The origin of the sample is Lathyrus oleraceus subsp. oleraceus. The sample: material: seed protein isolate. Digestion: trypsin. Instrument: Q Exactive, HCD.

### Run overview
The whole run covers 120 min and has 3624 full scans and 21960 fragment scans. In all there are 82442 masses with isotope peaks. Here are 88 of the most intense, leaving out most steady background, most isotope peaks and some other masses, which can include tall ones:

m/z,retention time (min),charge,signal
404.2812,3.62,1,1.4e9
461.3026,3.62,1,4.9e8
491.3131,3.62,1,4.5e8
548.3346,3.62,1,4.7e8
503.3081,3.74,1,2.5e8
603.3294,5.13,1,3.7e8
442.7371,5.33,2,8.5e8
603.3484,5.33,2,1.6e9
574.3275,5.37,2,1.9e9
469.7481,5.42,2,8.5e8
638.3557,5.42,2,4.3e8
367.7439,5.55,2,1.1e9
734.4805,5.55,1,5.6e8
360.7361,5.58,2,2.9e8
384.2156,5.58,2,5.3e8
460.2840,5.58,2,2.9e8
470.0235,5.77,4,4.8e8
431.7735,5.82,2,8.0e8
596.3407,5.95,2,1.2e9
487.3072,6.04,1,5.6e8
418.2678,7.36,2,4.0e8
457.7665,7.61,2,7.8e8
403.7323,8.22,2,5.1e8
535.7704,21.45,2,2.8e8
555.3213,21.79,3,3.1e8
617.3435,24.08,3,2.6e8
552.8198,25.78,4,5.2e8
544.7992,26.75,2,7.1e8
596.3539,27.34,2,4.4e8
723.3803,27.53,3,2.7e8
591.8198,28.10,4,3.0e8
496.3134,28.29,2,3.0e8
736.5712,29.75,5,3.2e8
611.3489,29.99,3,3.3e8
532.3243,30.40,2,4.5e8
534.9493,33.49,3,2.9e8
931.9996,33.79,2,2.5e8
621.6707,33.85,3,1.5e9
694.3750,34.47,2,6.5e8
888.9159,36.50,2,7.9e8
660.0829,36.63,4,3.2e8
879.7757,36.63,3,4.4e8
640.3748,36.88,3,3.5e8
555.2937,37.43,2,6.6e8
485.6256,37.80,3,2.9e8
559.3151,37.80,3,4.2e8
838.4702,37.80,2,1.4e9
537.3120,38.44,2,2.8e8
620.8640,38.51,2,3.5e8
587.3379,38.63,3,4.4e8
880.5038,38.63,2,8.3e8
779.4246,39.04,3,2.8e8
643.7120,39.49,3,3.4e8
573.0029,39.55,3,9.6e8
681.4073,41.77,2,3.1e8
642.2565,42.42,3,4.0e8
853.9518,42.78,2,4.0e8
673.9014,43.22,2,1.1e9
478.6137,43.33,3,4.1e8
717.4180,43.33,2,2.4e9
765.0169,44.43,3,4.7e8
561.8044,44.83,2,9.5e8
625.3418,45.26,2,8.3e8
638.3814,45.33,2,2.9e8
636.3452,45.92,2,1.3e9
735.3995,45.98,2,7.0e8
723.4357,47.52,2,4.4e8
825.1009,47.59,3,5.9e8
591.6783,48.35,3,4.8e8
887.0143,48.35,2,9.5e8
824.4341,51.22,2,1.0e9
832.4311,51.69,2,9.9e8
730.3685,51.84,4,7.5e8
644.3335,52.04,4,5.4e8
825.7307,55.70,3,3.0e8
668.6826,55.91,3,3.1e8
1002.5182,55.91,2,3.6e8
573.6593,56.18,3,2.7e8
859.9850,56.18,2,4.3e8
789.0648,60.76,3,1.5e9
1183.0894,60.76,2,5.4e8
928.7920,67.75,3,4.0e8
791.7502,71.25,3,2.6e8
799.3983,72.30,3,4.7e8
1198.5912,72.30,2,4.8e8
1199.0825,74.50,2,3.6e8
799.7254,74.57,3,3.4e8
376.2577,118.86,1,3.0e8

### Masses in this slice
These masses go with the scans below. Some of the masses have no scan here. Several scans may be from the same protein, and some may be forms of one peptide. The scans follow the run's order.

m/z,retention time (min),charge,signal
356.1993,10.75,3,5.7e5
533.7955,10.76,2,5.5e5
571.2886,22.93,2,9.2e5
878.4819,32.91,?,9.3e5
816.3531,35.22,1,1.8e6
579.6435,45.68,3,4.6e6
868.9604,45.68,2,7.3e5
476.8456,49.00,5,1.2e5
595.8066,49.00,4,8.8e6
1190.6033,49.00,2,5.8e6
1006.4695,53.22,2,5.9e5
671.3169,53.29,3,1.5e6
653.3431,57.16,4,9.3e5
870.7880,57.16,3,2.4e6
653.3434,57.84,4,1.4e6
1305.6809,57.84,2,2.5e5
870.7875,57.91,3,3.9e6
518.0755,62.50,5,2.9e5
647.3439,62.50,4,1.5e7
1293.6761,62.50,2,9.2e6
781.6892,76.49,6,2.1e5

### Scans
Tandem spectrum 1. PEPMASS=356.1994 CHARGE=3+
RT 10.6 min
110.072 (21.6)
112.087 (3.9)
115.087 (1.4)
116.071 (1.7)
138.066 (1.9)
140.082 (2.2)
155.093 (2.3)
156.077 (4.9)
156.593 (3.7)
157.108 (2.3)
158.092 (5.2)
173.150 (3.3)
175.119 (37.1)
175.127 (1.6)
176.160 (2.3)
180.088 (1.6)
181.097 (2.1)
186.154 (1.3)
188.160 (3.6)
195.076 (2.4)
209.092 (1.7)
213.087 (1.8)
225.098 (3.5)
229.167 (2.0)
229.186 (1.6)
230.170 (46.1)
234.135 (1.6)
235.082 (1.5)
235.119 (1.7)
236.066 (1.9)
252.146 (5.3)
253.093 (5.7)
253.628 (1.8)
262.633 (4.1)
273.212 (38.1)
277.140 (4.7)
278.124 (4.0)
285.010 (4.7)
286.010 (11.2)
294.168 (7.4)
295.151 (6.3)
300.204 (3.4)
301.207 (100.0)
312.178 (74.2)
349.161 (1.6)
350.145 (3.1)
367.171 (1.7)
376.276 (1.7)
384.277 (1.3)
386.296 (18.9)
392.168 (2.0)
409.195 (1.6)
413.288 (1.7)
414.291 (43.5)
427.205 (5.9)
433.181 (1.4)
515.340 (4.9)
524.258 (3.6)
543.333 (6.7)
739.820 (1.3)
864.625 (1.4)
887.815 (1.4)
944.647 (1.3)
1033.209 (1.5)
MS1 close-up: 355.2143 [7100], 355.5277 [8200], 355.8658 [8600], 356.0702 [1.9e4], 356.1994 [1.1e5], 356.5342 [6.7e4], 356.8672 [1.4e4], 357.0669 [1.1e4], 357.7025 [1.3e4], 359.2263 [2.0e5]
Ranking:
1. [TMT6plex]-ALEPDHR (99%)
Interpreted peaks:
mz,ion
110.072,Imm-H
112.087,Imm-R-17
156.593,y2(2+)
157.108,y1-18
158.092,y1-17
175.119,y1
213.087,int PD
225.098,int DH-28
230.170,cleaved tag
253.093,int DH
253.628,y4-18(2+)
262.633,y4(2+)
273.212,a1
294.168,y2-18
295.151,y2-17
301.207,b1
312.178,y2
350.145,int PDH
386.296,a2
409.195,y3-18
414.291,b2
427.205,y3
515.340,a3
524.258,y4
543.333,b3

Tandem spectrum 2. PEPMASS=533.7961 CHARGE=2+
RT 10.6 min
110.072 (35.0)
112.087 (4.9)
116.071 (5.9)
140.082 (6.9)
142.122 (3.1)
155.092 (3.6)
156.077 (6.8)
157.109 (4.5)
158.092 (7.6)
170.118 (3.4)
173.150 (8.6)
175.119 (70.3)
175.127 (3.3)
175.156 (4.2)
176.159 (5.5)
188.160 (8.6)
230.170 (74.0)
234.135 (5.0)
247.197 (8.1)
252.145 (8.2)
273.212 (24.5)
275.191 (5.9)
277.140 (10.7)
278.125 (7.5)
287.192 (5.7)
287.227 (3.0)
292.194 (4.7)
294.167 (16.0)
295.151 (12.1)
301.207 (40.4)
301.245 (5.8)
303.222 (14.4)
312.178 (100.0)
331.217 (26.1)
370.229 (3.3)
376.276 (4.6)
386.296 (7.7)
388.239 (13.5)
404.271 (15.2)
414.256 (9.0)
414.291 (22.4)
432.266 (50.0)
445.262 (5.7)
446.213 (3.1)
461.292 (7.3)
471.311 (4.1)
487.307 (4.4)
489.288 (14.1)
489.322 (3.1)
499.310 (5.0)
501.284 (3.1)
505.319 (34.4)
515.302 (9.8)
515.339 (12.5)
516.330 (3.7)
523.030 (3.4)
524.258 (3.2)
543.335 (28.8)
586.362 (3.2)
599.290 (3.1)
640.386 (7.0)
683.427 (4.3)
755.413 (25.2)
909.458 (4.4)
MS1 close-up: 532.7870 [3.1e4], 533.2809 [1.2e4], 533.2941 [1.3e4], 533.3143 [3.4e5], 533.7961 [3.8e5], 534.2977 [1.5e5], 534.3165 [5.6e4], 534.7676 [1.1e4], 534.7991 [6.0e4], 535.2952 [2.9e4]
Same neutral mass as scan 1, in a different charge state and at about the same time. The peaks in common include scan 1's b1, b2, b3, y1, y2 and y4.
Ranking:
1. [TMT6plex]-ALEPDHR (98%)
Interpreted peaks:
mz,ion
110.072,Imm-H
112.087,Imm-R-17
157.109,y1-18
158.092,y1-17
175.119,y1
230.170,cleaved tag
273.212,a1
294.167,y2-18
295.151,y2-17
301.207,b1
312.178,y2
386.296,a2
414.291,b2
515.339,a3
524.258,y4
543.335,b3
640.386,b4
755.413,b5

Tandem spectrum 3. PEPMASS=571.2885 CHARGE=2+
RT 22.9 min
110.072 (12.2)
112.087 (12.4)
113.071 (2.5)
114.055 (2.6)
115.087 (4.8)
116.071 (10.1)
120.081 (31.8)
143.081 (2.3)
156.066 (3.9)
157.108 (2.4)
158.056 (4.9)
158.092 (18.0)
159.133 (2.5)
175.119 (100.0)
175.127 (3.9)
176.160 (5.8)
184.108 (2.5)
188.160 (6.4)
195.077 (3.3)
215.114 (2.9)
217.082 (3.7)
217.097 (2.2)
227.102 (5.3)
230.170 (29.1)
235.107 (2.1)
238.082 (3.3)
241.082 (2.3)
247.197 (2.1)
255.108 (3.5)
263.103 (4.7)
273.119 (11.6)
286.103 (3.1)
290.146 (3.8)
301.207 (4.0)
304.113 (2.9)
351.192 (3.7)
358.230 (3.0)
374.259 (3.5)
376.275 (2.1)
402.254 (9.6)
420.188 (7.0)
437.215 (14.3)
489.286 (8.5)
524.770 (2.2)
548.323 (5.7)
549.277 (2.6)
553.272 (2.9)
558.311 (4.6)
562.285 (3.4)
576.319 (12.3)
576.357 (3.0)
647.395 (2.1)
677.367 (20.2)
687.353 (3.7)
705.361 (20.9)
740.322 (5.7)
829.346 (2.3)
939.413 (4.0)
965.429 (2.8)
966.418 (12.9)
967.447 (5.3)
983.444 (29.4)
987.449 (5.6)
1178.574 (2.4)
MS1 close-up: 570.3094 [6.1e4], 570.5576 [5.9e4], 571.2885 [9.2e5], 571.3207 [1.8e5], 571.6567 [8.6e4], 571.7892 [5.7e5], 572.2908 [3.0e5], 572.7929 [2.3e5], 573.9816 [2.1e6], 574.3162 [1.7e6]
Ranking:
1. [TMT6plex]-ATSSEFDR (99%)
Interpreted peaks:
mz,ion
112.087,Imm-R-17
120.081,Imm-F
157.108,y1-18
158.092,y1-17
175.119,y1
217.082,int SE
230.170,cleaved tag
235.107,int FD-28
263.103,int FD
273.119,y2-17
286.103,int SSE-18
290.146,y2
301.207,b1
304.113,int SSE
374.259,a2
402.254,b2
420.188,y3-17
437.215,y3
489.286,b3
548.323,a4
558.311,b4-18
562.285,parent-18(2+)
576.319,b4
677.367,a5
687.353,b5-18
705.361,b5
740.322,y6

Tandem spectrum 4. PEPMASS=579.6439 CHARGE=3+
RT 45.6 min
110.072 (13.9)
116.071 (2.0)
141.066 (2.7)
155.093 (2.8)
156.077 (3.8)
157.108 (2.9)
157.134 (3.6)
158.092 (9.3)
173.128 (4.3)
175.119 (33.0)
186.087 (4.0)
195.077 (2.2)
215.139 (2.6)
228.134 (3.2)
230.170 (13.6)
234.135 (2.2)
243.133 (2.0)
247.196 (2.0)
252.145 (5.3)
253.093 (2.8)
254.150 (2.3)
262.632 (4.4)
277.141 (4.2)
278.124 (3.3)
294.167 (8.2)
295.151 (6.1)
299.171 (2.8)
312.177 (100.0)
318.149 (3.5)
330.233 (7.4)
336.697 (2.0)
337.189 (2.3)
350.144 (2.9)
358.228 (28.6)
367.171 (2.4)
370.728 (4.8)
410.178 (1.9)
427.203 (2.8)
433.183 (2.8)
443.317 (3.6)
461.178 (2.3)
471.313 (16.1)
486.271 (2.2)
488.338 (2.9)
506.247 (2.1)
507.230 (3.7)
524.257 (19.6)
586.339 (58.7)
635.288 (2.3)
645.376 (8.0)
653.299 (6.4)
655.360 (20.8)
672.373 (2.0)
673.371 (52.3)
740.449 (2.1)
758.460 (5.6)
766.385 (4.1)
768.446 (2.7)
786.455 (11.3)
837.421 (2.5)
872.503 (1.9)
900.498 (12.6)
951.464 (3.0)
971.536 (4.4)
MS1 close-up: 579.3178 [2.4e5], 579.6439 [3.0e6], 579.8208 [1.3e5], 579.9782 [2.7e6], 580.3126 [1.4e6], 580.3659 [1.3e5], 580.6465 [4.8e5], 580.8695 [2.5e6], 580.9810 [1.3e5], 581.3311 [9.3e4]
Against scan 2, this peptide measures about 670.33 Da heavier. Recurring here: that scan's y1, y2 and y4. Moved by the same mass: that scan's b1 to 971.536 (b7 here).
Ranking:
1. [TMT6plex]-QLDSINALEPDHR (99%)
Interpreted peaks:
mz,ion
110.072,Imm-H
157.108,y1-18
158.092,y1-17
175.119,y1
186.087,int NA
215.139,int LE-28
228.134,int IN
230.170,cleaved tag
243.133,int LE
253.093,int DH
262.632,y4(2+)
294.167,y2-18
295.151,y2-17
299.171,int INA
312.177,y2
318.149,y5-18(2+)
330.233,a1
350.144,int PDH
358.228,b1
410.178,y3-17
427.203,y3
443.317,a2
471.313,b2
506.247,y4-18
507.230,y4-17
524.257,y4
586.339,b3
635.288,y5-18
645.376,a4
653.299,y5
655.360,b4-18
673.371,b4
758.460,a5
766.385,y6
768.446,b5-18
786.455,b5
837.421,y7
872.503,a6
900.498,b6
951.464,y8
971.536,b7

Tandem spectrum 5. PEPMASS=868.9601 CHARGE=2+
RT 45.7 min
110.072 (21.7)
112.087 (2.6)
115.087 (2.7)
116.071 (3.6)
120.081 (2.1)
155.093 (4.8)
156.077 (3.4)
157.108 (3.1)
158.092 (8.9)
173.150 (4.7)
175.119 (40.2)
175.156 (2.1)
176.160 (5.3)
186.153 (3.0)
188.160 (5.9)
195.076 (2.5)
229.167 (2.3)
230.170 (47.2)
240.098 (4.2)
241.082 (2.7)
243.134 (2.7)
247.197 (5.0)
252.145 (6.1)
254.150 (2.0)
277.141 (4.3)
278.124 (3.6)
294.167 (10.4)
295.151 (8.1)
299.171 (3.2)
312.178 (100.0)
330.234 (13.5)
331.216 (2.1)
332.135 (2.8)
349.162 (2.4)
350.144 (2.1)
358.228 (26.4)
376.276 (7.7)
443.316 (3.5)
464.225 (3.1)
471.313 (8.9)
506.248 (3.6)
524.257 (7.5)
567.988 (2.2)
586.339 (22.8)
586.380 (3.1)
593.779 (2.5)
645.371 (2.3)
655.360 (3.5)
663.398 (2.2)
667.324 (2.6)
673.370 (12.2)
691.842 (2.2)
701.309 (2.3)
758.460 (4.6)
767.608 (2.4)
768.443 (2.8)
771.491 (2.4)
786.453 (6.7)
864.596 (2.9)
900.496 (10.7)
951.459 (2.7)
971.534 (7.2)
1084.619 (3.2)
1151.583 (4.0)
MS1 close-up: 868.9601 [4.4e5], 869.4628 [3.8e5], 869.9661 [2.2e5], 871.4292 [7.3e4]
Same neutral mass as scan 4, at another charge and at about the same time. The peaks in common include that scan's b4, b5, b6, b7, y1, y2, y4 and y8.
Ranking:
1. [TMT6plex]-QLDSINALEPDHR (99%)
Interpreted peaks:
mz,ion
110.072,Imm-H
112.087,Imm-R-17
157.108,y1-18
158.092,y1-17
175.119,y1
230.170,cleaved tag
243.134,int LE
294.167,y2-18
295.151,y2-17
299.171,int INA
312.178,y2
330.234,a1
350.144,int PDH
358.228,b1
443.316,a2
471.313,b2
506.248,y4-18
524.257,y4
586.339,b3
655.360,b4-18
673.370,b4
758.460,a5
768.443,b5-18
786.453,b5
900.496,b6
951.459,y8
971.534,b7
1084.619,b8
1151.583,y10

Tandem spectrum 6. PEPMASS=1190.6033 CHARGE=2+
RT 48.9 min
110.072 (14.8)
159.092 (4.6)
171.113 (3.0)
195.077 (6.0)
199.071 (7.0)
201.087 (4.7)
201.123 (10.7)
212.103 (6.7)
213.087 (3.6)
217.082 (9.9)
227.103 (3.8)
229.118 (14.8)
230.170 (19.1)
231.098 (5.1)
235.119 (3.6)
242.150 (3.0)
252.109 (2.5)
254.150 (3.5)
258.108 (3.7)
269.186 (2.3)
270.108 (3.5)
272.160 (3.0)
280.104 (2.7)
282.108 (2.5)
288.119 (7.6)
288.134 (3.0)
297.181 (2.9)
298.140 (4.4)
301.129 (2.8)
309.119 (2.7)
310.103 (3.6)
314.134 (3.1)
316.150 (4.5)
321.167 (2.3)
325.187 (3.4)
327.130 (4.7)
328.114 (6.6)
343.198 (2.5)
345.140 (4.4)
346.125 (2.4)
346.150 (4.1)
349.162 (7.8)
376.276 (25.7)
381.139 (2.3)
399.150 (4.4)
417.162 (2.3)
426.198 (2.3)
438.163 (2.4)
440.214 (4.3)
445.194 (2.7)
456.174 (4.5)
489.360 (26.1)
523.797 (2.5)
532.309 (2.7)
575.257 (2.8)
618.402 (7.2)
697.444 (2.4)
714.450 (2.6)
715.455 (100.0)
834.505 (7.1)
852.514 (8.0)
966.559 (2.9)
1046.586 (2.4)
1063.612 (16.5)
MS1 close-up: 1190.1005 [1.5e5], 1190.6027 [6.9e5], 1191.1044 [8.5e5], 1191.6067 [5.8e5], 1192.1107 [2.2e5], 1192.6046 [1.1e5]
Ranking:
1. VESEAGLTETWNPNHPELK[TMT6plex] (99%)
Interpreted peaks:
mz,ion
110.072,Imm-H
159.092,Imm-W
171.113,int GL
199.071,int ES-18
201.087,int EA
201.123,a2
212.103,int NP
213.087,int TE-18
217.082,int ES
227.103,int PE
229.118,b2
230.170,cleaved tag
231.098,int TE
235.119,int HP
242.150,int AGL
252.109,int NH
254.150,int GLT-18
258.108,int EAG
270.108,int SEA-18
272.160,int GLT
288.119,int SEA
288.134,int TW
298.140,b3-18
301.129,int WN
316.150,b3
328.114,int ESE-18
343.198,int AGLT
345.140,int SEAG
346.125,int ESE
349.162,int PNH
376.276,y1
417.162,int ESEA
445.194,b4
489.360,y2
575.257,int PNHPE
618.402,y3
697.444,y4-18
715.455,y4
834.505,y5-18
852.514,y5
966.559,y6
1046.586,y7-17
1063.612,y7

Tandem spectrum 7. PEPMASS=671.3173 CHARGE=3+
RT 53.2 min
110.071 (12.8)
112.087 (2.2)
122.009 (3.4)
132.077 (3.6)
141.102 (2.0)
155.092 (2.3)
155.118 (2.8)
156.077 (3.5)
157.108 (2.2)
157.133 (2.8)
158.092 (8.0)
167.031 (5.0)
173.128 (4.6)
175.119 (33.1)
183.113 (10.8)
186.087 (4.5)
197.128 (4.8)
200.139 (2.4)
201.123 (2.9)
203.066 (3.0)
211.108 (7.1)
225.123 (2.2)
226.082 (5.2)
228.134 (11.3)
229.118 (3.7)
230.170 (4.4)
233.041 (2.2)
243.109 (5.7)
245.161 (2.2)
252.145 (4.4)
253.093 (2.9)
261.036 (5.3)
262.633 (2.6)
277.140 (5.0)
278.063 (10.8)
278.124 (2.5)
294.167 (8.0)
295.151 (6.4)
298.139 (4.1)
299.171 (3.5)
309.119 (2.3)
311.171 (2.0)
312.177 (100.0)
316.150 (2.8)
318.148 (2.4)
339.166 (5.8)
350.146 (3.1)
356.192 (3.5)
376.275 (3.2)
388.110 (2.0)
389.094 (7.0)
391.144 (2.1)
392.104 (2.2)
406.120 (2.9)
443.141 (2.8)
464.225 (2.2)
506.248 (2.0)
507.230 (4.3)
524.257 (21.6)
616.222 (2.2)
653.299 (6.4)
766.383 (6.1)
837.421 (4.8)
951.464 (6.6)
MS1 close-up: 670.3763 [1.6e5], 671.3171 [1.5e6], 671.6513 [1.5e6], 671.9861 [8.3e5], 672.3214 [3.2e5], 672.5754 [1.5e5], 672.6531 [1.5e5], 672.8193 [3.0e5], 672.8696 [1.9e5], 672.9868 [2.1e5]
Compared with scan 4, this peptide measures about 275.02 Da heavier. The peaks in common include scan 4's y1, y2, y4, y4(2+), y5, y6, y7 and y8.
Ranking:
1. LNQC[+45.9877]QLDSINALEPDHR (90%)
Interpreted peaks:
mz,ion
110.071,Imm-H
112.087,Imm-R-17
157.108,y1-18
158.092,y1-17
173.128,int SI-28
175.119,y1
183.113,int SI-18
186.087,int NA
200.139,a2
201.123,int SI
203.066,int DS
211.108,b2-17
228.134,b2
229.118,int LD
243.109,int NQ
253.093,int DH
262.633,y4(2+)
278.063,int QC[+45.9877]
294.167,y2-18
295.151,y2-17
298.139,int LDS-18
299.171,int INA
312.177,y2
316.150,int LDS
318.148,y5-18(2+)
339.166,b3-17
350.146,int PDH
356.192,b3
391.144,int C[+45.9877]QL
392.104,int NQC[+45.9877]
406.120,int QC[+45.9877]Q
506.248,y4-18
507.230,y4-17
524.257,y4
616.222,b5-17
653.299,y5
766.383,y6
837.421,y7
951.464,y8

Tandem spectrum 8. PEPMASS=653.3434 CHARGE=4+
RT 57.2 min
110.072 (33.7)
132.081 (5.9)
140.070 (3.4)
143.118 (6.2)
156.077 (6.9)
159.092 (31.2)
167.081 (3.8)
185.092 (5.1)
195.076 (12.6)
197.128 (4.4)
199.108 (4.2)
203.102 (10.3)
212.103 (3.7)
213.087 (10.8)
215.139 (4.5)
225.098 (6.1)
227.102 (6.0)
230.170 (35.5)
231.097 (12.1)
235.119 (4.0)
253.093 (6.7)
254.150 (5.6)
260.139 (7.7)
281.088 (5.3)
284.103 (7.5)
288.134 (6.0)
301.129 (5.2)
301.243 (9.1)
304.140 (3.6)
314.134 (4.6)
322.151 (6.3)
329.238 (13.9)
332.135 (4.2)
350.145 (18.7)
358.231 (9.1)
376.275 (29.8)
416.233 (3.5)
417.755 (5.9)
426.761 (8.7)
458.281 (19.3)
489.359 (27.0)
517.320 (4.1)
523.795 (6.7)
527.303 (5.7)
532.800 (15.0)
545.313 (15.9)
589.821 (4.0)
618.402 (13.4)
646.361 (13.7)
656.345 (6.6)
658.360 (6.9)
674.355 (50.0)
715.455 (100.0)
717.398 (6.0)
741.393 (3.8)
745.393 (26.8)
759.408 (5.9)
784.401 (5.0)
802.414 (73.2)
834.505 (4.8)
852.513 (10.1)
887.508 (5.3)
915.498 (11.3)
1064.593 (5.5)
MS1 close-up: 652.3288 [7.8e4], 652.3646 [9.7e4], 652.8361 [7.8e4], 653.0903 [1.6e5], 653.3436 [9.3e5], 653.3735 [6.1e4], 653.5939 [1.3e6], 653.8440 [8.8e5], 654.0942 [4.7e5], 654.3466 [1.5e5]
Relative to scan 6, the neutral mass is about 230.15 Da heavier. The peaks in common include scan 6's y1, y2, y3, y4 and y5.
Ranking:
1. [TMT6plex]-VESEAGLTETWNPN[Deamidated]HPELK[TMT6plex] (95%)
Interpreted peaks:
mz,ion
110.072,Imm-H
159.092,Imm-W
185.092,int PN[Deamidated]-28
197.128,int LT-18
199.108,int PE-28
203.102,int TE-28
212.103,int NP
213.087,int PN[Deamidated]
215.139,int LT
225.098,int N[Deamidated]H-28
227.102,int PE
230.170,cleaved tag
231.097,int TE
235.119,int HP
253.093,int N[Deamidated]H
260.139,int TW-28
288.134,int TW
301.129,int WN
301.243,a1
329.238,b1
350.145,int PN[Deamidated]H
358.231,y4(2+)
376.275,y1
417.755,y5-18(2+)
426.761,y5(2+)
458.281,b2
489.359,y2
517.320,a3
523.795,y7-18(2+)
527.303,b3-18
532.800,y7(2+)
545.313,b3
589.821,y8(2+)
618.402,y3
646.361,a4
656.345,b4-18
674.355,b4
715.455,y4
717.398,a5
745.393,b5
784.401,b6-18
802.414,b6
834.505,y5-18
852.513,y5
887.508,a7
915.498,b7
1064.593,y7

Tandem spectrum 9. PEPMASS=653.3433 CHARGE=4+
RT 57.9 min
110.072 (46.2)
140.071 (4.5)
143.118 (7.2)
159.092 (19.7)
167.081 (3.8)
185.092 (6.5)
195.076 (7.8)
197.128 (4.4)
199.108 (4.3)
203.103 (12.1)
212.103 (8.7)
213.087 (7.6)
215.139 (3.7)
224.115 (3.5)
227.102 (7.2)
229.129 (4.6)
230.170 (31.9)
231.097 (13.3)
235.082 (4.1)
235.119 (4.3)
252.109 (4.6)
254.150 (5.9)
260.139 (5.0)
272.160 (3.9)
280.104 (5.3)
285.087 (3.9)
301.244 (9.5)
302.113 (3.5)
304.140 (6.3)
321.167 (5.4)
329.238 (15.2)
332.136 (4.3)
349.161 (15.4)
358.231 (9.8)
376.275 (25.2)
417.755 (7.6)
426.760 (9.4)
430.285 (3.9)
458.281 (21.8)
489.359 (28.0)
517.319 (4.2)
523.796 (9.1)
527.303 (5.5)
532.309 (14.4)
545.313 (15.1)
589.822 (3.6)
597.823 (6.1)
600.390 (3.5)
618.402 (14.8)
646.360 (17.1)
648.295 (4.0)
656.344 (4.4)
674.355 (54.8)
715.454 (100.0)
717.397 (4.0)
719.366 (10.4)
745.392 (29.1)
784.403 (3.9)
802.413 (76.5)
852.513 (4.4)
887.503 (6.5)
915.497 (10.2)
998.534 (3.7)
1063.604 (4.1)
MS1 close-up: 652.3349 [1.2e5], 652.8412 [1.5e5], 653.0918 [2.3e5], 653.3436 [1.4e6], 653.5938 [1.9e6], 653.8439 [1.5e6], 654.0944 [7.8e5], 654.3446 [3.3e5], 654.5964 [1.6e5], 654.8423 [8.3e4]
Same precursor as scan 8. A modification may sit on another residue here, which would move the fragments between the two sites. Recurring here: scan 8's y1, y2, y3, y4, y4(2+), y5, y5(2+) and y8(2+).
Ranking:
1. [TMT6plex]-VESEAGLTETWN[Deamidated]PNHPELK[TMT6plex] (95%)
Interpreted peaks:
mz,ion
110.072,Imm-H
159.092,Imm-W
185.092,int N[Deamidated]P-28
197.128,int LT-18
199.108,int PE-28
203.103,int TE-28
212.103,int PN
213.087,int N[Deamidated]P
215.139,int LT
224.115,int NH-28
227.102,int PE
230.170,cleaved tag
231.097,int TE
235.119,int HP
252.109,int NH
254.150,int GLT-18
272.160,int GLT
301.244,a1
302.113,int WN[Deamidated]
329.238,b1
349.161,int PNH
358.231,y4(2+)
376.275,y1
417.755,y5-18(2+)
426.760,y5(2+)
430.285,a2
458.281,b2
489.359,y2
517.319,a3
523.796,y7-17(2+)
527.303,b3-18
532.309,y7(2+)
545.313,b3
589.822,y8(2+)
600.390,y3-18
618.402,y3
646.360,a4
656.344,b4-18
674.355,b4
715.454,y4
717.397,a5
745.392,b5
784.403,b6-18
802.413,b6
852.513,y5
887.503,a7
915.497,b7
998.534,b8-18
1063.604,y7

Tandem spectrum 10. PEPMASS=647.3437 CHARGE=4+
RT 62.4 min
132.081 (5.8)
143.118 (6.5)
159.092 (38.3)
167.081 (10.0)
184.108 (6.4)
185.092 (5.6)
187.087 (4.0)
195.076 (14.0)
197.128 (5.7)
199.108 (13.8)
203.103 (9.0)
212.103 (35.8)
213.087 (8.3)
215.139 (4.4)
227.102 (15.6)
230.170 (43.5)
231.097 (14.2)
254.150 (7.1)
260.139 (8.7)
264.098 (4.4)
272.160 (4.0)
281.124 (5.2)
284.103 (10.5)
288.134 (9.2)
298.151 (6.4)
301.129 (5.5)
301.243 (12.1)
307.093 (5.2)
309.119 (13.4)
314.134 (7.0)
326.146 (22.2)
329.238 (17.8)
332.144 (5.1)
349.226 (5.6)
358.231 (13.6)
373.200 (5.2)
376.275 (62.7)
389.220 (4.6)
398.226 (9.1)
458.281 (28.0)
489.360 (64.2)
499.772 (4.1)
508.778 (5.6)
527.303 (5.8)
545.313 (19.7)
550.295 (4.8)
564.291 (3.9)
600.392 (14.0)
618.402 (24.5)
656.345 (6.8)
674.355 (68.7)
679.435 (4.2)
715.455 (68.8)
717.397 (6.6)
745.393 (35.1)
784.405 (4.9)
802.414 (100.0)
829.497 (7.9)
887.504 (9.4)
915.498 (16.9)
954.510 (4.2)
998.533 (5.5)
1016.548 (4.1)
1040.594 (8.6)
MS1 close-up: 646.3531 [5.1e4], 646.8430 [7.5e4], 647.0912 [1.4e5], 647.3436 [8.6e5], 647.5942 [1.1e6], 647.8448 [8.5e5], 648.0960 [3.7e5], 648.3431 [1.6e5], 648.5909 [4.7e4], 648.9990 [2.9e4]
Ranking:
1. [TMT6plex]-VESEAGLTETWNPNNPELK[TMT6plex] (99%)
Interpreted peaks:
mz,ion
159.092,Imm-W
184.108,int NP-28
197.128,int LT-18
199.108,int PE-28
203.103,int TE-28
212.103,int NP
213.087,int TE-18
215.139,int LT
227.102,int PE
230.170,cleaved tag
231.097,int TE
254.150,int GLT-18
260.139,int TW-28
272.160,int GLT
288.134,int TW
301.129,int WN
301.243,a1
314.134,int TET-18
326.146,int NPN
329.238,b1
332.144,int TET
349.226,y4-18(2+)
358.231,y4(2+)
376.275,y1
458.281,b2
489.360,y2
527.303,b3-18
545.313,b3
600.392,y3-18
618.402,y3
656.345,b4-18
674.355,b4
715.455,y4
717.397,a5
745.393,b5
784.405,b6-18
802.414,b6
829.497,y5
887.504,a7
915.498,b7
998.533,b8-18
1016.548,b8
1040.594,y7

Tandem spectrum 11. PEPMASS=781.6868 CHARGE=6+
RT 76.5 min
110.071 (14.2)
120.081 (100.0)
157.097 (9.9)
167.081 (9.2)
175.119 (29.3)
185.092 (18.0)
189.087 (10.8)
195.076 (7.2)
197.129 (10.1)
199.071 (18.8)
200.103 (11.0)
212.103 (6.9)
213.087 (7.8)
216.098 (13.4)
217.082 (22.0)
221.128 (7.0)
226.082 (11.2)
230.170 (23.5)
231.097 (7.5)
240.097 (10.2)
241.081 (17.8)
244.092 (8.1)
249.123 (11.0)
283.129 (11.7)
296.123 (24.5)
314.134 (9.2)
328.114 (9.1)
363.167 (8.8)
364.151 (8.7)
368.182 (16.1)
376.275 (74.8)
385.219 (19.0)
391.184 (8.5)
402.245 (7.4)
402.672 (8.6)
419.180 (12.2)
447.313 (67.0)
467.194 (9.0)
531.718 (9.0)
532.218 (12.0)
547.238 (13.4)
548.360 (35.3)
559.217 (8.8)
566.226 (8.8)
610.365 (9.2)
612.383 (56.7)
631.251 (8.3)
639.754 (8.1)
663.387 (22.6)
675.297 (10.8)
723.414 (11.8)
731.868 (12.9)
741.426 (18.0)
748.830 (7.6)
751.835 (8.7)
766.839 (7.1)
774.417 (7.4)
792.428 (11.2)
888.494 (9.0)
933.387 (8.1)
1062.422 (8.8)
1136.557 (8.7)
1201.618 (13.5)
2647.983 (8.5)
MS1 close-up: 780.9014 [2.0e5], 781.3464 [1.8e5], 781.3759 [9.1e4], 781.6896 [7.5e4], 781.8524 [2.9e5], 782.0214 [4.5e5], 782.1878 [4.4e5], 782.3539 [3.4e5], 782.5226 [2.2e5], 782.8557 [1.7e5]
Ranking:
1. SGHHQQQEESEEQNEGNSVLSGFSSEFLAQTFNTEEDTAK[TMT6plex] (60%)
Interpreted peaks:
mz,ion
110.071,Imm-H
120.081,Imm-F
230.170,cleaved tag
363.167,int TFN
364.151,int SEF
376.275,y1
391.184,a4
419.180,b4
447.313,y2
547.238,b5
548.360,y3
566.226,b10-17(2+)
663.387,y4
675.297,b6
774.417,y5-18
792.428,y5
1136.557,y8

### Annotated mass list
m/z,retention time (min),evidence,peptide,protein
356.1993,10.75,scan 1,[TMT6plex]-ALEPDHR,LEGJ
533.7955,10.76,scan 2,[TMT6plex]-ALEPDHR,LEGJ
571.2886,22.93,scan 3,[TMT6plex]-ATSSEFDR,LEGJ
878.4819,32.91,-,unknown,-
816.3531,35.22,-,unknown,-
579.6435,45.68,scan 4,[TMT6plex]-QLDSINALEPDHR,LEGJ
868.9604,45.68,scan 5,[TMT6plex]-QLDSINALEPDHR,LEGJ
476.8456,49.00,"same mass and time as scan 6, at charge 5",VESEAGLTETWNPNHPELK[TMT6plex],LEGJ
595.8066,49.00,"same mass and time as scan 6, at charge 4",VESEAGLTETWNPNHPELK[TMT6plex],LEGJ
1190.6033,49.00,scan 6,VESEAGLTETWNPNHPELK[TMT6plex],LEGJ
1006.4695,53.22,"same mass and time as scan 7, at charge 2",LNQC[+45.9877]QLDSINALEPDHR,LEGJ
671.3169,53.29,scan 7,LNQC[+45.9877]QLDSINALEPDHR,LEGJ
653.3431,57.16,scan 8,[TMT6plex]-VESEAGLTETWNPN[Deamidated]HPELK[TMT6plex],LEGJ
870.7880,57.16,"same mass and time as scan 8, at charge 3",[TMT6plex]-VESEAGLTETWNPN[Deamidated]HPELK[TMT6plex],LEGJ
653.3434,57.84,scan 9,[TMT6plex]-VESEAGLTETWN[Deamidated]PNHPELK[TMT6plex],LEGJ
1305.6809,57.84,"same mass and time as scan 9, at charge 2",[TMT6plex]-VESEAGLTETWN[Deamidated]PNHPELK[TMT6plex],LEGJ
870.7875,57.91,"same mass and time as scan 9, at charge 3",[TMT6plex]-VESEAGLTETWN[Deamidated]PNHPELK[TMT6plex],LEGJ
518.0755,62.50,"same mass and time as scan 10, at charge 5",[TMT6plex]-VESEAGLTETWNPNNPELK[TMT6plex],a variant or close relative of LEGJ
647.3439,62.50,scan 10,[TMT6plex]-VESEAGLTETWNPNNPELK[TMT6plex],a variant or close relative of LEGJ
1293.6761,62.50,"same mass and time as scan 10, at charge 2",[TMT6plex]-VESEAGLTETWNPNNPELK[TMT6plex],a variant or close relative of LEGJ
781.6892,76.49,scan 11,SGHHQQQEESEEQNEGNSVLSGFSSEFLAQTFNTEEDTAK[TMT6plex] (uncertain),"a variant or close relative of LEGJ, if the peptide is right"

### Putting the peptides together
- Scans 1, 2, 3, 4, 5, 6, 7, 8, 9 and 10: 6 peptides of Legumin J (LEGJ, P05692) or of its close relatives. Scan 11 may belong here too.